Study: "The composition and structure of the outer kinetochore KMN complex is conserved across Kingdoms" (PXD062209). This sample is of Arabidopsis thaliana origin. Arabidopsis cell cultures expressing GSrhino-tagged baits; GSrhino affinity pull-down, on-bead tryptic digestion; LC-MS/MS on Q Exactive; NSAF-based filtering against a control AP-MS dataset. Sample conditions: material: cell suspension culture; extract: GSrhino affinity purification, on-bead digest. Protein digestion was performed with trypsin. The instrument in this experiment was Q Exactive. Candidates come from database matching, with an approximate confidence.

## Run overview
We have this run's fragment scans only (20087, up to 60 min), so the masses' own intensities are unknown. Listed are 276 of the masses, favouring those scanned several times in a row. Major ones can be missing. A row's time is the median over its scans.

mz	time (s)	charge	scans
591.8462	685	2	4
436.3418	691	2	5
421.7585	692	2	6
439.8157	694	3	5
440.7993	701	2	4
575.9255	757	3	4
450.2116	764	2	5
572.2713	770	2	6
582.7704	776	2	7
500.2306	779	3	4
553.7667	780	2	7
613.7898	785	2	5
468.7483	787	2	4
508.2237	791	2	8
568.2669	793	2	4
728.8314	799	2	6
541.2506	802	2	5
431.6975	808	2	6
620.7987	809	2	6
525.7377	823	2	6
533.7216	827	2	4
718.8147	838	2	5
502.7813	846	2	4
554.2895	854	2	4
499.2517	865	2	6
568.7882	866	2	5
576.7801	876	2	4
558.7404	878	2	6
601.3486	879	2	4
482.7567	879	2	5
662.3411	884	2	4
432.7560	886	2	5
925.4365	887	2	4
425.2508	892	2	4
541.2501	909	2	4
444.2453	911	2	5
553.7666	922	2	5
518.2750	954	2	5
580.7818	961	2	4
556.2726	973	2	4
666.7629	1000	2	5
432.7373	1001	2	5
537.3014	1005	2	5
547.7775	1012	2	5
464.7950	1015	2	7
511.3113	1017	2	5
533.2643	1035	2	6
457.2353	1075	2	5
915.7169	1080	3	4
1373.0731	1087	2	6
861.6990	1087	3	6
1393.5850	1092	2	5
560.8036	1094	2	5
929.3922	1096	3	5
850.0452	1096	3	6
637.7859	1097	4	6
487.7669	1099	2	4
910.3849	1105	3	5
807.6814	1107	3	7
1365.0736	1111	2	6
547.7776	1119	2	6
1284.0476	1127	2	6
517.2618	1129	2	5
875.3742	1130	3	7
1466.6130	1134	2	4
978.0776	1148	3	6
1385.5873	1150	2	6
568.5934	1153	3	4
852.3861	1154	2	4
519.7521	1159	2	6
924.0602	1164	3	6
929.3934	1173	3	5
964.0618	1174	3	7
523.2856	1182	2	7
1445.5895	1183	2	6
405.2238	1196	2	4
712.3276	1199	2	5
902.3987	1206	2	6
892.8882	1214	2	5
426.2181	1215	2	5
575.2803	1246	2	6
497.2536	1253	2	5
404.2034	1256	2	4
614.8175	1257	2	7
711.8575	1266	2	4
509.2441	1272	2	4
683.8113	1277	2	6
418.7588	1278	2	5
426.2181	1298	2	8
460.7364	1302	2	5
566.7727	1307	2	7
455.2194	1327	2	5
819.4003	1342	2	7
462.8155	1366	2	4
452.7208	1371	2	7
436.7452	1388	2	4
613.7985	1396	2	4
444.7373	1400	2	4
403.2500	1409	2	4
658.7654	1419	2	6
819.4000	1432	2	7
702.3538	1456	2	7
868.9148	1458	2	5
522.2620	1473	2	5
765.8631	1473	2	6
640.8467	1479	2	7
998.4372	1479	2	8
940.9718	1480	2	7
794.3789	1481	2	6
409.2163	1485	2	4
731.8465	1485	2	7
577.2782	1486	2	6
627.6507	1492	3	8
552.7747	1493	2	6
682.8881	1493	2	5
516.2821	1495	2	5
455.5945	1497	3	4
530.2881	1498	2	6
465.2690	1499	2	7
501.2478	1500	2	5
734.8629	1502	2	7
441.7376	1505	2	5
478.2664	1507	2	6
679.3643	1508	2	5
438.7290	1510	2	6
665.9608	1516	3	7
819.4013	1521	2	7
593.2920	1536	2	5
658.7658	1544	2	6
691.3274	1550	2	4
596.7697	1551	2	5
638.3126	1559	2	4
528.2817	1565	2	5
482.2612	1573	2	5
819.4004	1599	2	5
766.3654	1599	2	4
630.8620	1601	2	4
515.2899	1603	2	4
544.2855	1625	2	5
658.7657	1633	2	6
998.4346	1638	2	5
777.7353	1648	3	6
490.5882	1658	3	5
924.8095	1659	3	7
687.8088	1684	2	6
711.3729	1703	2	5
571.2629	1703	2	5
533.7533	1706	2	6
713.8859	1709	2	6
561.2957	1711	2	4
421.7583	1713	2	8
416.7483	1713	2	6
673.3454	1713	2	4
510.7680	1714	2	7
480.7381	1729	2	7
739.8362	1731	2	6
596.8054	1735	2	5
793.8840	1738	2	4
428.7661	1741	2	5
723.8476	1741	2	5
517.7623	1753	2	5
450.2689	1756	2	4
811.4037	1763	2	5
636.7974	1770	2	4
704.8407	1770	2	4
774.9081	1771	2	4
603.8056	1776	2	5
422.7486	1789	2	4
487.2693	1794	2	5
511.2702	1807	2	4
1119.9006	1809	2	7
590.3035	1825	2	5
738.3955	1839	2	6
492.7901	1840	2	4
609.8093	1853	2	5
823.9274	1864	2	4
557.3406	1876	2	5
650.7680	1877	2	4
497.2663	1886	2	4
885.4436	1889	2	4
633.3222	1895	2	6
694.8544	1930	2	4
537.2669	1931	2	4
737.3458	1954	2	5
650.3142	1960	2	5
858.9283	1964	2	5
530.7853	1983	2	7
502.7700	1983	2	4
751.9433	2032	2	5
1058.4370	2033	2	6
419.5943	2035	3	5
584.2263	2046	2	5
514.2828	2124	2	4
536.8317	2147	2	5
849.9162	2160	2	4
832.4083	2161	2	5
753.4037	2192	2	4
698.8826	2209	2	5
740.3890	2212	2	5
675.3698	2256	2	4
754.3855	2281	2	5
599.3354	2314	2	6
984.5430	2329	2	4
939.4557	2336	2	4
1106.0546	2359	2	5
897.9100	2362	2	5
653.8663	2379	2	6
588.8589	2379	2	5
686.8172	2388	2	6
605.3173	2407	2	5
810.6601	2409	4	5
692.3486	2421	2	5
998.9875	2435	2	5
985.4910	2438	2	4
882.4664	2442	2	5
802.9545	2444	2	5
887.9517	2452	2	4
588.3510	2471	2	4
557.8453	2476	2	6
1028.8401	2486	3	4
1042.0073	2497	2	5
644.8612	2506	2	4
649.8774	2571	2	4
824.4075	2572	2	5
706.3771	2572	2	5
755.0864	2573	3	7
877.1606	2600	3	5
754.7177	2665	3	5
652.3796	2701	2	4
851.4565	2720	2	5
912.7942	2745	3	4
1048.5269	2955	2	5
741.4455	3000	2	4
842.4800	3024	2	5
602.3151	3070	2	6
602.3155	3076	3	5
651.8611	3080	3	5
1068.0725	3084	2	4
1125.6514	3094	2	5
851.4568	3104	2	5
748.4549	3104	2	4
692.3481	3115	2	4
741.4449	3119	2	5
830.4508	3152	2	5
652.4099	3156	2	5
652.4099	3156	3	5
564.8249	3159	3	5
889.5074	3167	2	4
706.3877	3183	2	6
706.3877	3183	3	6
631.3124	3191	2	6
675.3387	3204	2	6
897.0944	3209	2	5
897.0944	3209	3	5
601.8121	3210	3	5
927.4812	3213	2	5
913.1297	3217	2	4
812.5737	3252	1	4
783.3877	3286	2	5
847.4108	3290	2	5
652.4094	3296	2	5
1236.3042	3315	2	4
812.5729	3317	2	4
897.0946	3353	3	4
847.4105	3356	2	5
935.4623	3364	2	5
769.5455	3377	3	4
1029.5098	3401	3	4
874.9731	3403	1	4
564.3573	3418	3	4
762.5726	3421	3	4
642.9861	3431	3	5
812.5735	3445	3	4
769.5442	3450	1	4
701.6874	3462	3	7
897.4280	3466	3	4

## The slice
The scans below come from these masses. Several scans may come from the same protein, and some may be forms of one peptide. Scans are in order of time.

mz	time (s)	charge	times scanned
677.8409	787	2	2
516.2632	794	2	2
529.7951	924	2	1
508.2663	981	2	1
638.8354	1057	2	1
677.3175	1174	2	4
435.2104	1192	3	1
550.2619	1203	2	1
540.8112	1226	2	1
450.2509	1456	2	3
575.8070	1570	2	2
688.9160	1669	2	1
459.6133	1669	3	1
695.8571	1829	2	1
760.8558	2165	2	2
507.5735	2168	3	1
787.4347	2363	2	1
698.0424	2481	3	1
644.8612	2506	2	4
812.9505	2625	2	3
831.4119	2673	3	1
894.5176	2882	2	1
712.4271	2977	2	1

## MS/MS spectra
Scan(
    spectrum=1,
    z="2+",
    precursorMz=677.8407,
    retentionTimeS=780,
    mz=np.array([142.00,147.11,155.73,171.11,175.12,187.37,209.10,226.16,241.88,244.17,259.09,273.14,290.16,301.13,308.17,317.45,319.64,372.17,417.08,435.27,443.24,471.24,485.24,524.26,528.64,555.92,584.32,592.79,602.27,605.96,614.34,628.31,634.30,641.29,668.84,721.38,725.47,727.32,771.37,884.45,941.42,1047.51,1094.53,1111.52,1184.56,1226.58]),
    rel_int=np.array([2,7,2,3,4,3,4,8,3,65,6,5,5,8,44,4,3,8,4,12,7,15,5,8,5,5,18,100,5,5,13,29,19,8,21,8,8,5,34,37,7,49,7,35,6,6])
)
Proposed peptide: VAHYLHSSSEPK
How sure: 0.99
Other contenders: n/a
Source protein: Cullin-1 (CUL1, Q94AH6)
Marked peaks:
- y_1, 147.11
- b_2, 171.11
- AH internal, 209.10
- y_2-H2O, 226.16
- y_2, 244.17
- HY-CO internal, 273.14
- b_3-H2O, 290.16
- HY internal, 301.13
- b_3, 308.17
- AHY internal, 372.17
- a_4, 443.24
- b_4, 471.24
- y_9^2, 524.26
- b_5, 584.32
- y_10^2, 592.79
- y_11^2, 628.31
- y_6, 634.30
- precursor-H2O^2, 668.84
- b_6, 721.38
- y_7, 771.37
- y_8, 884.45
- y_9, 1047.51
- b_10, 1111.52
- y_10, 1184.56

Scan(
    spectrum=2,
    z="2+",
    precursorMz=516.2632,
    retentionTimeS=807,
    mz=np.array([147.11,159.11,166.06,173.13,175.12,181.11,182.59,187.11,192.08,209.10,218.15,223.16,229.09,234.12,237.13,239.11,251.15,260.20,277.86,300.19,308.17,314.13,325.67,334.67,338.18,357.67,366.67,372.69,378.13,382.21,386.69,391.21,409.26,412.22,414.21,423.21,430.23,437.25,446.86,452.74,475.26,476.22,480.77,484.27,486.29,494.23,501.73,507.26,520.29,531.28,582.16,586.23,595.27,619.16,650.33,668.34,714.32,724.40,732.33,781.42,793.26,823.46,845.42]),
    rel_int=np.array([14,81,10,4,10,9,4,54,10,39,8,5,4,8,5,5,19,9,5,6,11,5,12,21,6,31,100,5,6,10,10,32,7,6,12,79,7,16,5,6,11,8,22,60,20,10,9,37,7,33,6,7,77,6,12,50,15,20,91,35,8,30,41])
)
Proposed peptide: SVIHTEM[Oxidation]AK
How sure: 0.99
Other contenders: n/a
Source protein: AT3G21215 protein (At3g21215, Q9ASW4)
Marked peaks:
- y_1, 147.11
- a_2, 159.11
- b_2, 187.11
- y_2, 218.15
- IH-CO internal, 223.16
- HT internal, 239.11
- IH internal, 251.15
- b_3, 300.19
- y_6-CH4SO^2, 334.67
- y_6-H2O^2, 357.67
- y_6^2, 366.67
- TEM[Oxidation] internal, 378.13
- y_7-CH4SO^2, 391.21
- a_4, 409.26
- y_7-H2O^2, 414.21
- y_7^2, 423.21
- y_4-CH4SO, 430.23
- b_4, 437.25
- y_4-H2O, 476.22
- precursor-CH4SO^2, 484.27
- y_4, 494.23
- precursor-H2O^2, 507.26
- b_5-H2O, 520.29
- y_5-CH4SO, 531.28
- y_5, 595.27
- y_6-CH4SO, 668.34
- y_6-H2O, 714.32
- y_6, 732.33
- y_7-CH4SO, 781.42
- y_7, 845.42

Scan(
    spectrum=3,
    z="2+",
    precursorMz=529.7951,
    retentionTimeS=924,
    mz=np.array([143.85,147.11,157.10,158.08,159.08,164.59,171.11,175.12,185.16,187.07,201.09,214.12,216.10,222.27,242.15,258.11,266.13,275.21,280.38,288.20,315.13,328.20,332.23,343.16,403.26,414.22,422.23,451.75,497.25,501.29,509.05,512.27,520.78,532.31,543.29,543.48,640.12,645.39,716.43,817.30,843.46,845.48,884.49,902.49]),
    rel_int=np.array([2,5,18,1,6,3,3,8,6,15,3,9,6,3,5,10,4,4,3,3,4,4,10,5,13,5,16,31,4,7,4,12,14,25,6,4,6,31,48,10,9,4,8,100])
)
Proposed peptide: GVGEAIEAGKK
How sure: 0.99
Other contenders: n/a
Source protein: 2,3-bisphosphoglycerate-dependent phosphoglycerate mutase 2 (gpmA2, F4I8M8)
Marked peaks:
- y_1, 147.11
- b_2, 157.10
- GE-CO internal, 159.08
- GE internal, 187.07
- EA internal, 201.09
- b_3, 214.12
- GEA internal, 258.11
- y_2, 275.21
- y_3, 332.23
- b_4, 343.16
- y_4, 403.26
- y_9^2, 451.75
- y_10^2, 501.29
- y_5, 532.31
- y_6, 645.39
- y_7, 716.43
- y_8, 845.48
- y_9-H2O, 884.49
- y_9, 902.49

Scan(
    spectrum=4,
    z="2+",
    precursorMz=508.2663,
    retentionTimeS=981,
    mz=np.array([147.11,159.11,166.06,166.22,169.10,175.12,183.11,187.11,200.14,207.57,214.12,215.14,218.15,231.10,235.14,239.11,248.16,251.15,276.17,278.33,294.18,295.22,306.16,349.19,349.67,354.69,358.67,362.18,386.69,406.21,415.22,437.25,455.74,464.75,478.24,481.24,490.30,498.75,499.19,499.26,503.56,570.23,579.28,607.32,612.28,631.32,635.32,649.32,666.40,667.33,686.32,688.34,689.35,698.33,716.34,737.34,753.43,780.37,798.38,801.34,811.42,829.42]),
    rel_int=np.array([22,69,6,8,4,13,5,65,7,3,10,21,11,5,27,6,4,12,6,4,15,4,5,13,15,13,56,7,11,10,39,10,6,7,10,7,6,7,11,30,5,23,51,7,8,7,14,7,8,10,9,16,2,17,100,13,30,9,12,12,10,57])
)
Compared with scan 2, this peptide measures about 15.99 Da lighter. Recurring here: scan 2's b_2, b_4, y_1 and y_2. Moved by the same mass, divided by the ion's charge: that scan's y_4 to 478.24, y_5 to 579.28, y_6 to 716.34, y_6^2 to 358.67, y_7 to 829.42.
Proposed peptide: SVIHTEMAK
How sure: 0.99
Other contenders: n/a
Source protein: AT3G21215 protein (At3g21215, Q9ASW4)
Marked peaks:
- y_1, 147.11
- a_2, 159.11
- b_2-H2O, 169.10
- b_2, 187.11
- y_2-H2O, 200.14
- y_2, 218.15
- TE internal, 231.10
- HT internal, 239.11
- IH internal, 251.15
- y_3, 349.19
- y_6-H2O^2, 349.67
- y_6^2, 358.67
- y_7-H2O^2, 406.21
- y_7^2, 415.22
- b_4, 437.25
- y_8-H2O^2, 455.74
- y_8^2, 464.75
- y_4, 478.24
- HTEM internal, 499.19
- precursor-H2O^2, 499.26
- y_5, 579.28
- y_6-H2O, 698.33
- y_6, 716.34
- b_7-H2O, 780.37
- b_7, 798.38
- y_7-H2O, 811.42
- y_7, 829.42

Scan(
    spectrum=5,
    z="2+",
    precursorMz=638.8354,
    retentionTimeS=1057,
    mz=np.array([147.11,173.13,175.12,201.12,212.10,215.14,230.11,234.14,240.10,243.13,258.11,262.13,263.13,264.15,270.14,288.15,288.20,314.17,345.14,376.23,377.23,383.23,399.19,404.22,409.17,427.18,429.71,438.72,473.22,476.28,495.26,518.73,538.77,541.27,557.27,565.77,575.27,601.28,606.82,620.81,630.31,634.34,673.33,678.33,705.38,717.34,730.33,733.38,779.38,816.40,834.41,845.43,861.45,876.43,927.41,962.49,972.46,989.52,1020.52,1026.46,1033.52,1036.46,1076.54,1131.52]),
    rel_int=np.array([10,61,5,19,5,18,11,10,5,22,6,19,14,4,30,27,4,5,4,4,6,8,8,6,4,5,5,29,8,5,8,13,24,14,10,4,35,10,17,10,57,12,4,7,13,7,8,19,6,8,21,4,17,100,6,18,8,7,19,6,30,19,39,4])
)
Proposed peptide: SISLPTHHQEK
How sure: 0.99
Other contenders: n/a
Source protein: Similarity to transcription regulator (Q9FK48)
Marked peaks:
- y_1, 147.11
- a_2, 173.13
- b_2, 201.12
- b_3-H2O, 270.14
- b_3, 288.15
- b_4-H2O, 383.23
- y_3, 404.22
- y_7-H2O^2, 429.71
- y_7^2, 438.72
- PTHH internal, 473.22
- y_8^2, 495.26
- y_9^2, 538.77
- y_4, 541.27
- b_10-NH3^2, 557.27
- PTHHQ internal, 601.28
- y_5, 678.33
- PTHHQE internal, 730.33
- y_6, 779.38
- y_7, 876.43
- y_8, 989.52
- y_9, 1076.54
Looks chimeric with: QESVEATAEVSK/2 at m/z 639.31, with y_2 234.14, b_2 258.11, b_3 345.14, y_6 634.34, y_7 705.38, y_10 1020.52

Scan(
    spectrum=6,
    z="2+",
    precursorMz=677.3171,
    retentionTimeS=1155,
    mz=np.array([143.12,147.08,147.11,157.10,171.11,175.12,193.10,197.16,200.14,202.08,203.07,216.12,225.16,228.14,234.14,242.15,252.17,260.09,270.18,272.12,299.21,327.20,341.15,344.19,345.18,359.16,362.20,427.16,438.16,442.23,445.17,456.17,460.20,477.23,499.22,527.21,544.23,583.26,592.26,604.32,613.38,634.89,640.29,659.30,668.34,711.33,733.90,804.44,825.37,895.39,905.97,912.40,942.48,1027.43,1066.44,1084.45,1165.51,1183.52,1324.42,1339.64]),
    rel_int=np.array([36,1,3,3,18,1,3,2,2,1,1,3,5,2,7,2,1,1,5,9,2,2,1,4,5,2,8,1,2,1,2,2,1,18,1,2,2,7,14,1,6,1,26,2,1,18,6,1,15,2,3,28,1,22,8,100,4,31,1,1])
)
Proposed peptide: GIVGDSNAYDQSK
How sure: 0.99
Other contenders: n/a
Source protein: AT3G21215 protein (At3g21215, Q9ASW4)
Marked peaks:
- a_2, 143.12
- y_1, 147.11
- VG internal, 157.10
- b_2, 171.11
- SN internal, 202.08
- DS internal, 203.07
- y_2, 234.14
- b_3-H2O, 252.17
- GDS internal, 260.09
- b_3, 270.18
- VGD internal, 272.12
- a_4, 299.21
- b_4, 327.20
- y_3-H2O, 344.19
- y_3-NH3, 345.18
- VGDS internal, 359.16
- y_3, 362.20
- b_5, 442.23
- y_4-NH3, 460.20
- y_4, 477.23
- y_11-H2O^2, 583.26
- y_11^2, 592.26
- y_5, 640.29
- y_6, 711.33
- y_7, 825.37
- y_8, 912.40
- y_9, 1027.43
- y_10-H2O, 1066.44
- y_10, 1084.45
- y_11-H2O, 1165.51
- y_11, 1183.52

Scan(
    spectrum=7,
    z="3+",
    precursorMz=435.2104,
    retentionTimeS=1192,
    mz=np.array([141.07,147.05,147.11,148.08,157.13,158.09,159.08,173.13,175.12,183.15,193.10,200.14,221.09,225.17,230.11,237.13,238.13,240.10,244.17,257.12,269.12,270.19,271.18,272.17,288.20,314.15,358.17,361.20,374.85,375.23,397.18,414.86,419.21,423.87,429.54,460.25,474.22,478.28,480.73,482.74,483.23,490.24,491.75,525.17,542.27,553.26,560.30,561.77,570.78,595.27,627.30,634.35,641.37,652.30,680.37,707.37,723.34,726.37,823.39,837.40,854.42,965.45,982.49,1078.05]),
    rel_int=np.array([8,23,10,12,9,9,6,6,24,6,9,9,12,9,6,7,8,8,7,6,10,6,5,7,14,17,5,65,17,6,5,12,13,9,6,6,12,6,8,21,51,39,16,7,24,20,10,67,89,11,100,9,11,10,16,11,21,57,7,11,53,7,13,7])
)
Proposed peptide: YGTQQVHEWR
How sure: 0.99
Other contenders: n/a
Source protein: 2,3-bisphosphoglycerate-dependent phosphoglycerate mutase 2 (gpmA2, F4I8M8)
Marked peaks:
- GT-H2O internal, 141.07
- y_1-NH3, 158.09
- GT internal, 159.08
- y_1, 175.12
- a_2, 193.10
- b_2, 221.09
- TQ internal, 230.11
- VH internal, 237.13
- QQ internal, 257.12
- y_4^2, 314.15
- y_2, 361.20
- y_6-NH3^2, 419.21
- precursor-NH3^3, 429.54
- y_7-H2O^2, 482.74
- y_7-NH3^2, 483.23
- y_3, 490.24
- y_7^2, 491.75
- y_8^2, 542.27
- y_9-H2O^2, 561.77
- y_9^2, 570.78
- y_4, 627.30
- y_5, 726.37
- y_6-NH3, 837.40
- y_6, 854.42
- y_7-NH3, 965.45
- y_7, 982.49

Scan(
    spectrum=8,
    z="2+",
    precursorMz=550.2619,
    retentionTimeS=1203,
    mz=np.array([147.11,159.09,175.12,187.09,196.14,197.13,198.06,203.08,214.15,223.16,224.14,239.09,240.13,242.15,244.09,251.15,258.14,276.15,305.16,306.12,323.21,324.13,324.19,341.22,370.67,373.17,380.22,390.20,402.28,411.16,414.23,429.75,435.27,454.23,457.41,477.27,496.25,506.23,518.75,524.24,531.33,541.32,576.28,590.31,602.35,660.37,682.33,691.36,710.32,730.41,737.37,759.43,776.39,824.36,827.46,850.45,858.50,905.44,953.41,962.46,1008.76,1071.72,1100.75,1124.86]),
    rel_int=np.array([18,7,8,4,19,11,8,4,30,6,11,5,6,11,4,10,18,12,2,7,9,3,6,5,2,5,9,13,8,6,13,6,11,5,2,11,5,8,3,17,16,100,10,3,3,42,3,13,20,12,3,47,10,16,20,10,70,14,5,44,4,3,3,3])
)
Proposed peptide: HGESLWNEK
How sure: 0.99
Other contenders: n/a
Source protein: 2,3-bisphosphoglycerate-dependent phosphoglycerate mutase 2 (gpmA2, F4I8M8) (or a close relative)
Marked peaks:
- y_1, 147.11
- immonium W, 159.09
- y_2-H2O, 258.14
- y_2, 276.15
- b_3-H2O, 306.12
- b_3, 324.13
- y_3-NH3, 373.17
- y_3, 390.20
- b_4, 411.16
- a_5, 496.25
- b_5-H2O, 506.23
- b_5, 524.24
- y_4, 576.28
- a_6, 682.33
- b_6, 710.32
- y_6, 776.39
- b_7, 824.36
- y_7, 905.44
- b_8, 953.41
- y_8, 962.46

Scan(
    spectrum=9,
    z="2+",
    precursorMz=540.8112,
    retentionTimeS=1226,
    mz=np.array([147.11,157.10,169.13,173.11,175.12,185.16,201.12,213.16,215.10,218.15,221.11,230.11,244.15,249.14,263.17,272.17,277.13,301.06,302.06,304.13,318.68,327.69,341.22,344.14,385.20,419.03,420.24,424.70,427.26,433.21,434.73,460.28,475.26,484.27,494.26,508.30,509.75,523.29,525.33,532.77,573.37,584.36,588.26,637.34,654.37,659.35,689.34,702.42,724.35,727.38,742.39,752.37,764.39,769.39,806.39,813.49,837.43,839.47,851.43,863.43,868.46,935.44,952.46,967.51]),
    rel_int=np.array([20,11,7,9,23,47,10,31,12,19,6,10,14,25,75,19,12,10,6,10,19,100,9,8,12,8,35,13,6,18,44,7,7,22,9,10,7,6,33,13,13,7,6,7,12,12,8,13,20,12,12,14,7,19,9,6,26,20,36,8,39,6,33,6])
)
Proposed peptide: LVVDEPRPR
How sure: 0.99
Other contenders: n/a
Source protein: Nucleolin 1 (NUCL1, Q9FVQ1)
Marked peaks:
- y_1, 175.12
- a_2, 185.16
- b_2, 213.16
- VD internal, 215.10
- y_4^2, 263.17
- y_2, 272.17
- y_5-H2O^2, 318.68
- y_5^2, 327.69
- VDE internal, 344.14
- y_6^2, 385.20
- b_4, 427.26
- y_7^2, 434.73
- y_8-H2O^2, 475.26
- y_8^2, 484.27
- y_4-NH3, 508.30
- y_4, 525.33
- y_5-NH3, 637.34
- y_5, 654.37
- y_6-NH3, 752.37
- y_6, 769.39
- y_7-NH3, 851.43
- y_7, 868.46

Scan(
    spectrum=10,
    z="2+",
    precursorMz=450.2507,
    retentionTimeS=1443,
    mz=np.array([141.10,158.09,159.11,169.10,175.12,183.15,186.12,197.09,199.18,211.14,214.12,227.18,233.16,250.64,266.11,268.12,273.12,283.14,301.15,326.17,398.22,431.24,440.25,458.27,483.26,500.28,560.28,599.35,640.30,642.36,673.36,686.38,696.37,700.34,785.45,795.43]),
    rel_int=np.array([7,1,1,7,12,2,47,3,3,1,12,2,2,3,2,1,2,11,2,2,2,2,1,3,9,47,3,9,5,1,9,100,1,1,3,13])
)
Proposed peptide: NVSVPIDR
How sure: 0.99
Other contenders: n/a
Source protein: Nucleolin 1 (NUCL1, Q9FVQ1)
Marked peaks:
- y_1-NH3, 158.09
- y_1, 175.12
- PI-CO internal, 183.15
- a_2, 186.12
- b_2-NH3, 197.09
- PI internal, 211.14
- b_2, 214.12
- y_4^2, 250.64
- y_2-NH3, 273.12
- b_3-H2O, 283.14
- b_3, 301.15
- PID internal, 326.17
- y_4-NH3, 483.26
- y_4, 500.28
- y_5, 599.35
- y_6, 686.38
- y_7, 785.45

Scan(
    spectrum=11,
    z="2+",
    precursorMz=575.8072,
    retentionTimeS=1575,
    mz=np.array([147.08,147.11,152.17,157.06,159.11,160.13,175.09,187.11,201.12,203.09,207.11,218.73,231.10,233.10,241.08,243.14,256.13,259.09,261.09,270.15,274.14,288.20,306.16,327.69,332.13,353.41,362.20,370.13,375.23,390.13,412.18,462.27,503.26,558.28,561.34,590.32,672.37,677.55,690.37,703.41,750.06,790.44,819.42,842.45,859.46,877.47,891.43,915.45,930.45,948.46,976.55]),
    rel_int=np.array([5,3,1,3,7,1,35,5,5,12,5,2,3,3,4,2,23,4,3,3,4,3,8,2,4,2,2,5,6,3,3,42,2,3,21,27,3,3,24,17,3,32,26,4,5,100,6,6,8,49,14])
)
Proposed peptide: SSVSSLQSSIR
How sure: 0.99
Other contenders: n/a
Source protein: Conserved oligomeric Golgi complex subunit 5 (COG5, Q9C9V9)
Marked peaks:
- a_2, 147.08
- b_2-H2O, 157.06
- SV internal, 187.11
- SL internal, 201.12
- b_3-H2O, 256.13
- b_3, 274.14
- y_2, 288.20
- y_3, 375.23
- y_4, 462.27
- y_5, 590.32
- y_6, 703.41
- y_7, 790.44
- y_8-H2O, 859.46
- y_8, 877.47
- y_9, 976.55

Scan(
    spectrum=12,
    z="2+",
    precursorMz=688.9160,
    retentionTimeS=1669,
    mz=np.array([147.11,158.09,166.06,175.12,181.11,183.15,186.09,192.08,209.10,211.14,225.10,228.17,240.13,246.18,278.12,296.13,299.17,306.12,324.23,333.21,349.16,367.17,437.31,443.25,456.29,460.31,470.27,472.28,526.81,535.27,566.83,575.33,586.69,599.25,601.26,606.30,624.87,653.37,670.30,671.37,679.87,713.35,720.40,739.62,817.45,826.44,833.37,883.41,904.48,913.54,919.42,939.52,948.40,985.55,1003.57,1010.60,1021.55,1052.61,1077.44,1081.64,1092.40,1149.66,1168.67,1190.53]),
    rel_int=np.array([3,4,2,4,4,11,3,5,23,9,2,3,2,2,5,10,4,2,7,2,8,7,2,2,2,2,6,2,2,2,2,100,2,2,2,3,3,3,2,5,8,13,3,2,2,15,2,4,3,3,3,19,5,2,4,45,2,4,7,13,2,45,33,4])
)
Proposed peptide: KVPIILHNESVK
How sure: 0.99
Other contenders: n/a
Source protein: 2,3-bisphosphoglycerate-dependent phosphoglycerate mutase 2 (gpmA2, F4I8M8)
Marked peaks:
- y_1, 147.11
- b_2-NH3, 211.14
- b_2, 228.17
- y_2, 246.18
- b_6-NH3^2, 324.23
- y_3, 333.21
- PIIL internal, 437.31
- y_8^2, 470.27
- y_9^2, 526.81
- y_10^2, 575.33
- y_11^2, 624.87
- y_6, 713.35
- y_7, 826.44
- y_8, 939.52
- y_9, 1052.61
- y_10, 1149.66
Looks chimeric with: AHSAPGTVVTAPLR/2 at m/z 688.89, with y_1 175.12, b_2 209.10, b_3 296.13, b_4 367.17, y_4 456.29, y_10 1010.60, y_11 1081.64, y_12 1168.67

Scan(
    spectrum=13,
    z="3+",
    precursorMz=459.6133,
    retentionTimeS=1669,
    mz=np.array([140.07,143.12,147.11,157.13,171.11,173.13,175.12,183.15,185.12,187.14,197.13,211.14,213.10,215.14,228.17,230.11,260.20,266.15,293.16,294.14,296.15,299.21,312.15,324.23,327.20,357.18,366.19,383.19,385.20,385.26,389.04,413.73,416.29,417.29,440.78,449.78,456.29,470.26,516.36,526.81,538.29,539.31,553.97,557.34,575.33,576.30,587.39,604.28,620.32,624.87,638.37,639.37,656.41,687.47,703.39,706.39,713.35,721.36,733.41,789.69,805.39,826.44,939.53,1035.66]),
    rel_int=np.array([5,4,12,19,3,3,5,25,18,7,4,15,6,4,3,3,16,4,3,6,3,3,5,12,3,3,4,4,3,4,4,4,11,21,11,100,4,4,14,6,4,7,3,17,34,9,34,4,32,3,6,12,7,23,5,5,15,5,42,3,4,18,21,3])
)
The same neutral mass as scan 12, in a different charge state and at about the same time. Shared peaks include scan 12's y_1, y_6, y_7, y_8, y_8^2, y_9^2, y_10^2 and y_11^2.
Proposed peptide: KVPIILHNESVK
How sure: 0.99
Other contenders: n/a
Source protein: 2,3-bisphosphoglycerate-dependent phosphoglycerate mutase 2 (gpmA2, F4I8M8)
Marked peaks:
- y_1, 147.11
- b_2-NH3, 211.14
- b_2, 228.17
- b_6-NH3^2, 324.23
- y_6^2, 357.18
- y_7^2, 413.73
- b_8-NH3^2, 449.78
- y_8^2, 470.26
- y_9^2, 526.81
- y_10^2, 575.33
- y_5, 576.30
- y_11^2, 624.87
- y_6, 713.35
- y_7, 826.44
- y_8, 939.53

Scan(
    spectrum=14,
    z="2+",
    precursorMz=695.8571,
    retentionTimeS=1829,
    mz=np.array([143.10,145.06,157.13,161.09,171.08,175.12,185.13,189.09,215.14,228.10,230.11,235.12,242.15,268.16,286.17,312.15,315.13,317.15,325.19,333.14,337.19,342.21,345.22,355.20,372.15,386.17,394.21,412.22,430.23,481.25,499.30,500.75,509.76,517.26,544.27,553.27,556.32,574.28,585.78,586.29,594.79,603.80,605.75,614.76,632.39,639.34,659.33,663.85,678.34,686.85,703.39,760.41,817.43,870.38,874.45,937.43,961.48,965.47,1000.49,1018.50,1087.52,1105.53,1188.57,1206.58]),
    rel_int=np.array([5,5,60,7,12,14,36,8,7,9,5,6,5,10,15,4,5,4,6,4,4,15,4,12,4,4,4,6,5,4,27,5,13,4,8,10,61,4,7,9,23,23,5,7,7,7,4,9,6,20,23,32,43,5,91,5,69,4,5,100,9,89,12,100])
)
Proposed peptide: AITSGSGGGFGPGGIR
How sure: 0.99
Other contenders: n/a
Source protein: Conserved oligomeric Golgi complex subunit 5 (COG5, Q9C9V9)
Marked peaks:
- SG internal, 145.06
- a_2, 157.13
- TS-CO internal, 161.09
- TS-H2O internal, 171.08
- y_1, 175.12
- b_2, 185.13
- TS internal, 189.09
- IT internal, 215.14
- b_3-H2O, 268.16
- b_3, 286.17
- PGGI internal, 325.19
- TSGS internal, 333.14
- y_3, 345.22
- b_4-H2O, 355.20
- b_5-H2O, 412.22
- b_5, 430.23
- y_11^2, 481.25
- y_5, 499.30
- y_12-H2O^2, 500.75
- y_12^2, 509.76
- b_6, 517.26
- y_13-H2O^2, 544.27
- y_13^2, 553.27
- y_6, 556.32
- b_7, 574.28
- y_14-H2O^2, 594.79
- y_14^2, 603.80
- precursor-H2O^2, 686.85
- y_7, 703.39
- y_8, 760.41
- y_9, 817.43
- y_10, 874.45
- y_11, 961.48
- y_12-H2O, 1000.49
- y_12, 1018.50
- y_13-H2O, 1087.52
- y_13, 1105.53
- y_14-H2O, 1188.57
- y_14, 1206.58

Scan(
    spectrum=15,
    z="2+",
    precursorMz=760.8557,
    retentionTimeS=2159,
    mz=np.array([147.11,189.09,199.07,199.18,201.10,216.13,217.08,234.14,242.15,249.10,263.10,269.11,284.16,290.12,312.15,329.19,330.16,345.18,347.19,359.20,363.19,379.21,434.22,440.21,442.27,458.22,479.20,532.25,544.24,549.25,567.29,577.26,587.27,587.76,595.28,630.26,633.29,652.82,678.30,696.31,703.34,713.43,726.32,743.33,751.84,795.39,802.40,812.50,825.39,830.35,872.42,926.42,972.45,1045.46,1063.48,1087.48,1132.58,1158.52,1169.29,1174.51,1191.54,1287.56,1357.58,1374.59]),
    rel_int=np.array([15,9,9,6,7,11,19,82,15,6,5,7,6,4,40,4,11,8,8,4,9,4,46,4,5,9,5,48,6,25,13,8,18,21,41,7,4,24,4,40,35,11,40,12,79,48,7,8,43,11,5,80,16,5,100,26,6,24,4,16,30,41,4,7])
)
Proposed peptide: DTLQHMVFDAESK
How sure: 0.99
Other contenders: n/a
Source protein: AT3G21215 protein (At3g21215, Q9ASW4)
Marked peaks:
- y_1, 147.11
- a_2, 189.09
- b_2-H2O, 199.07
- y_2-H2O, 216.13
- b_2, 217.08
- y_2, 234.14
- LQ internal, 242.15
- FD internal, 263.10
- HM internal, 269.11
- b_3-H2O, 312.15
- b_3, 330.16
- y_3-H2O, 345.18
- y_3, 363.19
- LQH internal, 379.21
- y_4, 434.22
- b_4-H2O, 440.21
- b_4, 458.22
- y_9^2, 532.25
- b_9^2, 544.24
- y_5, 549.25
- a_5, 567.29
- b_5-H2O, 577.26
- y_10-H2O^2, 587.27
- y_10-NH3^2, 587.76
- b_5, 595.28
- y_11^2, 652.82
- y_6-H2O, 678.30
- y_6, 696.31
- y_12^2, 703.34
- b_6, 726.32
- precursor-H2O^2, 751.84
- y_7, 795.39
- b_7, 825.39
- y_8, 926.42
- b_8, 972.45
- y_9, 1063.48
- b_9, 1087.48
- b_10, 1158.52
- y_10-NH3, 1174.51
- y_10, 1191.54
- b_11, 1287.56
- b_12-NH3, 1357.58
- b_12, 1374.59

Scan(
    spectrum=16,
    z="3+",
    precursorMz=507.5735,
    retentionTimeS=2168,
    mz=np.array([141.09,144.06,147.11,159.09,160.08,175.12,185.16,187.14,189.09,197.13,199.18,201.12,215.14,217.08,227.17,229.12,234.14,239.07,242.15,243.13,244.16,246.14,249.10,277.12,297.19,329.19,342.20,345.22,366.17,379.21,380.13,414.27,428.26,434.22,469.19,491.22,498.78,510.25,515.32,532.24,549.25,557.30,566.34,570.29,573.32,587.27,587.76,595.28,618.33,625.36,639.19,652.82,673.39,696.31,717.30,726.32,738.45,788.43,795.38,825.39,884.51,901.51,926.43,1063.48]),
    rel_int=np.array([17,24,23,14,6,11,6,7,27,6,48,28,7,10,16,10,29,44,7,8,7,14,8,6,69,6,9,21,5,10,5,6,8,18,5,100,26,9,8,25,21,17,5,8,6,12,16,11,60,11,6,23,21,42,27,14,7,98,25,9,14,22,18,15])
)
The same neutral mass as scan 15, in a different charge state and at about the same time. Recurring here: that scan's y_4, y_5, y_6, y_7, y_8, y_9, y_9^2 and y_11^2.
Proposed peptide: DTLQHMVFDAESK
How sure: 0.99
Other contenders: n/a
Source protein: AT3G21215 protein (At3g21215, Q9ASW4)
Marked peaks:
- a_2, 189.09
- b_2, 217.08
- y_2, 234.14
- LQH internal, 379.21
- y_4, 434.22
- LQHM internal, 510.25
- y_9^2, 532.24
- y_5, 549.25
- y_10-H2O^2, 587.27
- y_10-NH3^2, 587.76
- b_5, 595.28
- y_11^2, 652.82
- y_6, 696.31
- b_6, 726.32
- y_7, 795.38
- b_7, 825.39
- y_8, 926.43
- y_9, 1063.48

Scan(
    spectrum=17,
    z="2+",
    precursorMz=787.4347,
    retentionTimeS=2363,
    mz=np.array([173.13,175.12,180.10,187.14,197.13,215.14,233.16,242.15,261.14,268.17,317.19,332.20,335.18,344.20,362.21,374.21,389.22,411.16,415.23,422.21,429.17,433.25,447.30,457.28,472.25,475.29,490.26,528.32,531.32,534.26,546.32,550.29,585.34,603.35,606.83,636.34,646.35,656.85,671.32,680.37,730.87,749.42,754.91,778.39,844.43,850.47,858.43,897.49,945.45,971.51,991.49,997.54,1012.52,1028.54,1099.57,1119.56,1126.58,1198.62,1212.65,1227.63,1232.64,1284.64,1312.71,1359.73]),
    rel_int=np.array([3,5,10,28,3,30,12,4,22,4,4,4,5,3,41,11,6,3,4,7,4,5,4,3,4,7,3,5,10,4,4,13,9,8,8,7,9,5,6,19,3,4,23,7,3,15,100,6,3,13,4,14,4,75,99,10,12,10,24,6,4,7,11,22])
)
Proposed peptide: TIFIAGLPDDVKER
How sure: 0.99
Other contenders: n/a
Source protein: AT3G21215 protein (At3g21215, Q9ASW4)
Marked peaks:
- y_1, 175.12
- a_2, 187.14
- b_2-H2O, 197.13
- b_2, 215.14
- IAG internal, 242.15
- GLP internal, 268.17
- FIA internal, 332.20
- b_3-H2O, 344.20
- b_3, 362.21
- FIAG internal, 389.22
- y_3-NH3, 415.23
- a_4, 447.30
- b_4-H2O, 457.28
- b_4, 475.29
- b_5-H2O, 528.32
- y_4, 531.32
- b_5, 546.32
- y_10^2, 550.29
- b_6-H2O, 585.34
- b_6, 603.35
- y_11^2, 606.83
- y_5, 646.35
- y_12^2, 680.37
- y_7, 858.43
- y_8, 971.51
- y_9, 1028.54
- y_10, 1099.57
- y_11, 1212.65
- y_12, 1359.73

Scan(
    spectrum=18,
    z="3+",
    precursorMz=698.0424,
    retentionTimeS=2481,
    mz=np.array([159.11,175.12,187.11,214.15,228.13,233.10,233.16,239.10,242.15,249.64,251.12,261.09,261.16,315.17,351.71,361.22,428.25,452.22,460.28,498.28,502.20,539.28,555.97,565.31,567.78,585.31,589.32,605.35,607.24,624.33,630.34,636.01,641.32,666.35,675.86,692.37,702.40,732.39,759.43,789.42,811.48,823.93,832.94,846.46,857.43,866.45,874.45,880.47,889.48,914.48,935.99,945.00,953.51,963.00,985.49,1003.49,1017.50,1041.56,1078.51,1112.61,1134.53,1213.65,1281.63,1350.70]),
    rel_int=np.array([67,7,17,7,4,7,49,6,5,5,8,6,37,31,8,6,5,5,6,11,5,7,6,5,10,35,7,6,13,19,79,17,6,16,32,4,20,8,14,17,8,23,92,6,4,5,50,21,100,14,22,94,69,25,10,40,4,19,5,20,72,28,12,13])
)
Proposed peptide: SVQLSNLHTATELLSHSVR
How sure: 0.99
Other contenders: n/a
Source protein: Conserved oligomeric Golgi complex subunit 5 (COG5, Q9C9V9)
Marked peaks:
- a_2, 159.11
- y_1, 175.12
- b_2, 187.11
- QL-CO internal, 214.15
- VQ internal, 228.13
- QL internal, 242.15
- y_4^2, 249.64
- b_3, 315.17
- y_3, 361.22
- b_4, 428.25
- SNLH internal, 452.22
- y_4, 498.28
- y_5, 585.31
- y_17^3, 636.01
- y_12^2, 675.86
- precursor-NH3^3, 692.37
- y_13^2, 732.39
- y_14^2, 789.42
- y_7, 811.48
- y_15-H2O^2, 823.93
- y_15^2, 832.94
- b_16^2, 866.45
- y_16-H2O^2, 880.47
- y_16^2, 889.48
- y_17-NH3^2, 945.00
- y_17^2, 953.51
- y_9, 1041.56
- y_10, 1112.61
- y_11, 1213.65
- b_12, 1281.63
- y_12, 1350.70

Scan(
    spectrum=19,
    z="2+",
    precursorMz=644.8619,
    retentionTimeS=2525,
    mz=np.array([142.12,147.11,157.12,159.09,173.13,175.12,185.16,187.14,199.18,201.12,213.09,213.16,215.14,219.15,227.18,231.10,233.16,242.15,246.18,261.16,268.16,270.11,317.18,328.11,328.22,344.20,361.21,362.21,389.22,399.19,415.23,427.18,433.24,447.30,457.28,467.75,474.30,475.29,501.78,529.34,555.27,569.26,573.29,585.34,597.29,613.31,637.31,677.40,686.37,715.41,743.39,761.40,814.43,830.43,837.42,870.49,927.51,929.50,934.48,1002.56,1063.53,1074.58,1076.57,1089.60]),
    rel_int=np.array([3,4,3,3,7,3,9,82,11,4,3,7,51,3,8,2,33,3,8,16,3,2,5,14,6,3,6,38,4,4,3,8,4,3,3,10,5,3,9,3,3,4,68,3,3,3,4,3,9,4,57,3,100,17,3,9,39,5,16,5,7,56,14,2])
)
Against scan 17, the neutral mass is about 285.15 Da lighter. Shared peaks include scan 17's b_2, b_3 and b_4. Shifted by that mass: scan 17's y_4 to 246.18 (y_2 here), y_5 to 361.21 (y_3 here), y_7 to 573.29 (y_5 here), y_8 to 686.37 (y_6 here), y_9 to 743.39 (y_7 here).
Proposed peptide: TIFIAGLPDDVK
How sure: 0.99
Other contenders: n/a
Source protein: AT3G21215 protein (At3g21215, Q9ASW4)
Marked peaks:
- y_1, 147.11
- a_2, 187.14
- PD internal, 213.09
- b_2, 215.14
- IF-CO internal, 233.16
- IAG internal, 242.15
- y_2, 246.18
- IF internal, 261.16
- GLP internal, 268.16
- PDD internal, 328.11
- b_3-H2O, 344.20
- y_3, 361.21
- b_3, 362.21
- FIAG internal, 389.22
- PDDV internal, 427.18
- a_4, 447.30
- b_4-H2O, 457.28
- b_4, 475.29
- y_5-H2O, 555.27
- y_5, 573.29
- b_6-H2O, 585.34
- y_6, 686.37
- y_7, 743.39
- y_8, 814.43
- y_9, 927.51
- y_10, 1074.58

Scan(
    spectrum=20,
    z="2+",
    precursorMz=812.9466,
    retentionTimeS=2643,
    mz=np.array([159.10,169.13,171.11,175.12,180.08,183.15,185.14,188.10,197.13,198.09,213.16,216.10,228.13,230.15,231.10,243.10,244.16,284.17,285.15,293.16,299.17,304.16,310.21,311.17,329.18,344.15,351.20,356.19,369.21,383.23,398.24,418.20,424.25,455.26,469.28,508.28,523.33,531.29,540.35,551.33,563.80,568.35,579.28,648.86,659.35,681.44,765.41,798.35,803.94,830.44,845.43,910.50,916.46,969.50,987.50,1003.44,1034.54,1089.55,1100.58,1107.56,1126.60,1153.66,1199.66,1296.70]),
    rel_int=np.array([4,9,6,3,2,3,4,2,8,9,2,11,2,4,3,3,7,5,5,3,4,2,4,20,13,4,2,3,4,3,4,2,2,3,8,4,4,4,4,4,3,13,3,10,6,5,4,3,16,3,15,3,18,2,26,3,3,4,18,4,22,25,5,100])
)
Proposed peptide: QSIPVIAAWQLNER
How sure: 0.99
Other contenders: n/a
Source protein: 2,3-bisphosphoglycerate-dependent phosphoglycerate mutase 2 (gpmA2, F4I8M8)
Marked peaks:
- PV-CO internal, 169.13
- y_1, 175.12
- a_2, 188.10
- PV internal, 197.13
- b_2-H2O, 198.09
- VI internal, 213.16
- b_2, 216.10
- LN internal, 228.13
- y_2, 304.16
- IPV internal, 310.21
- b_3-H2O, 311.17
- b_3, 329.18
- QLN internal, 356.19
- y_3, 418.20
- b_5-NH3, 508.28
- y_11^2, 648.86
- y_5, 659.35
- precursor-H2O^2, 803.94
- y_6, 845.43
- y_7, 916.46
- y_8-H2O, 969.50
- y_8, 987.50
- y_9, 1100.58
- y_10, 1199.66
- y_11, 1296.70

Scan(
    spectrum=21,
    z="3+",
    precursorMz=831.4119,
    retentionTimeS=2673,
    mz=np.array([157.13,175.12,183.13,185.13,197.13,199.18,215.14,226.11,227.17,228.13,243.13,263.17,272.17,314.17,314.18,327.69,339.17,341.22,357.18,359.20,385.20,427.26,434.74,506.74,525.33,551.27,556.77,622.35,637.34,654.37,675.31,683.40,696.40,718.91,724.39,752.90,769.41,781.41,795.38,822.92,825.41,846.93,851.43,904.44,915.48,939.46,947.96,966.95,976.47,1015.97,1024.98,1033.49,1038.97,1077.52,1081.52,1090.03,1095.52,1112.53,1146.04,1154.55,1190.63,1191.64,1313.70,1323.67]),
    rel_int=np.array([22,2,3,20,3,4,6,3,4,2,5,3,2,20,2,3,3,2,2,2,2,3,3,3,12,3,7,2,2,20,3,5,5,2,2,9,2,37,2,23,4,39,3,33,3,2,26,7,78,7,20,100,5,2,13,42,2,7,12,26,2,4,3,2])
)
Compared with scan 9, the neutral mass is about 1411.61 Da heavier. Shared peaks include scan 9's y_1, y_2, y_4, y_4^2, y_5, y_5^2, y_6^2 and y_7^2.
Proposed peptide: ALELNGSDMGGGFYLVVDEPRPR
How sure: 0.99
Other contenders: n/a
Source protein: Nucleolin 1 (NUCL1, Q9FVQ1)
Marked peaks:
- a_2, 157.13
- y_1, 175.12
- b_2, 185.13
- LE-CO internal, 215.14
- LN internal, 228.13
- LE internal, 243.13
- y_4^2, 263.17
- y_2, 272.17
- b_3, 314.17
- y_5^2, 327.69
- ELN-H2O internal, 339.17
- ELN internal, 357.18
- y_6^2, 385.20
- b_4, 427.26
- y_7^2, 434.74
- y_4, 525.33
- y_10^2, 622.35
- y_5-NH3, 637.34
- y_5, 654.37
- y_12^2, 724.39
- y_13^2, 752.90
- y_14^2, 781.41
- precursor-H2O^3, 825.41
- y_15^2, 846.93
- y_7-NH3, 851.43
- y_16^2, 904.44
- y_17^2, 947.96
- y_18^2, 976.47
- y_19-NH3^2, 1024.98
- y_19^2, 1033.49
- y_20-NH3^2, 1081.52
- y_20^2, 1090.03
- y_21-NH3^2, 1146.04
- y_21^2, 1154.55

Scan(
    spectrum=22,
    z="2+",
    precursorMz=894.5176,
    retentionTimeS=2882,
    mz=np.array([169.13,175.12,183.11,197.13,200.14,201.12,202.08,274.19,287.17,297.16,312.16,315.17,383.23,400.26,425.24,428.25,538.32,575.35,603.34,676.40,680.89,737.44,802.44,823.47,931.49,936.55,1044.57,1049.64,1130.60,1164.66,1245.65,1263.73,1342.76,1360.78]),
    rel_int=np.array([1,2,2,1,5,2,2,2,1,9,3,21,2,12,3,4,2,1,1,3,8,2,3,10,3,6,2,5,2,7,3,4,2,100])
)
Proposed peptide: ISNIPVDLIFTSSLIR
How sure: 0.99
Other contenders: n/a
Source protein: 2,3-bisphosphoglycerate-dependent phosphoglycerate mutase 2 (gpmA2, F4I8M8)
Marked peaks:
- PV-CO internal, 169.13
- y_1, 175.12
- b_2-H2O, 183.11
- PV internal, 197.13
- b_2, 201.12
- SN internal, 202.08
- a_3, 287.17
- b_3-H2O, 297.16
- PVD internal, 312.16
- b_3, 315.17
- a_4, 400.26
- IPVD internal, 425.24
- b_4, 428.25
- PVDLI internal, 538.32
- y_5, 575.35
- y_6, 676.40
- y_12^2, 680.89
- y_13^2, 737.44
- y_7, 823.47
- y_8, 936.55
- y_9, 1049.64
- y_10, 1164.66
- y_11, 1263.73
- y_12, 1360.78

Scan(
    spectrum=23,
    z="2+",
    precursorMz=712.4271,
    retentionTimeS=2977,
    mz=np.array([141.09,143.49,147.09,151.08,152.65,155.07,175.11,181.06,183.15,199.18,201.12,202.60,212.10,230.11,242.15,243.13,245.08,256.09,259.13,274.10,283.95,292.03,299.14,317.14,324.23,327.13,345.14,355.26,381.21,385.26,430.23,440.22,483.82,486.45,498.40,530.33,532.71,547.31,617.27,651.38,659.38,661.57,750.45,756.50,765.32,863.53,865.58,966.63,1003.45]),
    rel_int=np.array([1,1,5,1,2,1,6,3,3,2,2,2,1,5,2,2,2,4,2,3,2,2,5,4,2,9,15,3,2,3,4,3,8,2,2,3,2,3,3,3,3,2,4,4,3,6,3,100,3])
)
Proposed peptide: ESGAIPLLIELLR
How sure: 0.85
Other contenders: n/a
Source protein: hypothetical protein (AT9943_LOCUS11549, A0A5S9XEF5)
Marked peaks:
- GAI internal, 242.15
- IE internal, 243.13
- b_3-H2O, 256.09
- b_3, 274.10
- a_4, 317.14
- IPL internal, 324.23
- b_4-H2O, 327.13
- b_4, 345.14
- b_5-H2O, 440.22
- y_8^2, 483.82
- y_4, 530.33
- y_6, 756.50
- y_8, 966.63

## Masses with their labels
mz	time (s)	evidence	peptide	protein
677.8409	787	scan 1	VAHYLHSSSEPK	CUL1
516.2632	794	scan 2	SVIHTEM[Oxidation]AK	AT3G21215 protein (Q9ASW4)
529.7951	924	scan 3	GVGEAIEAGKK	gpmA2
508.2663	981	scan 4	SVIHTEMAK	AT3G21215 protein (Q9ASW4)
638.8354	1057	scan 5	SISLPTHHQEK	Similarity to transcription regulator (Q9FK48)
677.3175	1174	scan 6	GIVGDSNAYDQSK	AT3G21215 protein (Q9ASW4)
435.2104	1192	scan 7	YGTQQVHEWR	gpmA2
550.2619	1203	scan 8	HGESLWNEK	gpmA2 (or a close relative)
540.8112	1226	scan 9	LVVDEPRPR	NUCL1
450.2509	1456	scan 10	NVSVPIDR	NUCL1
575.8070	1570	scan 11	SSVSSLQSSIR	COG5
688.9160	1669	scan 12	KVPIILHNESVK	gpmA2
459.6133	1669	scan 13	KVPIILHNESVK	gpmA2
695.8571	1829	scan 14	AITSGSGGGFGPGGIR	COG5
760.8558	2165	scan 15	DTLQHMVFDAESK	AT3G21215 protein (Q9ASW4)
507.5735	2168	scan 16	DTLQHMVFDAESK	AT3G21215 protein (Q9ASW4)
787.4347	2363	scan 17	TIFIAGLPDDVKER	AT3G21215 protein (Q9ASW4)
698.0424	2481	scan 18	SVQLSNLHTATELLSHSVR	COG5
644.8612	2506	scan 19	TIFIAGLPDDVK	AT3G21215 protein (Q9ASW4)
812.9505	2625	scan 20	QSIPVIAAWQLNER	gpmA2
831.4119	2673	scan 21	ALELNGSDMGGGFYLVVDEPRPR	NUCL1
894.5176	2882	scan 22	ISNIPVDLIFTSSLIR	gpmA2
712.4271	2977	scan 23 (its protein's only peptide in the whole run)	ESGAIPLLIELLR	hypothetical protein (A0A5S9XEF5) (rests on one peptide)

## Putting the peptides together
- Scans 2, 4, 6, 15, 16, 17 and 19: 5 peptides of AT3G21215 protein (At3g21215, Q9ASW4). These scans cover residues 60-73, 114-135 and 143-155 of its 339 residues.
- Scans 3, 7, 8, 12, 13, 20 and 22: 6 peptides of 2,3-bisphosphoglycerate-dependent phosphoglycerate mutase 2 (gpmA2, F4I8M8). These scans cover residues 86-94, 109-135, 151-162, 177-190 and 207-216 of its 332 residues. 1 of the peptides could also come from a close relative.
- Scans 9, 10 and 21: 3 peptides of Nucleolin 1 (NUCL1, Q9FVQ1). These scans cover residues 433-440 and 460-482 of its 557 residues.
- Scans 11, 14 and 18: 3 peptides of Conserved oligomeric Golgi complex subunit 5 (COG5, Q9C9V9). These scans cover residues 127-137, 154-172 and 293-308 of its 832 residues.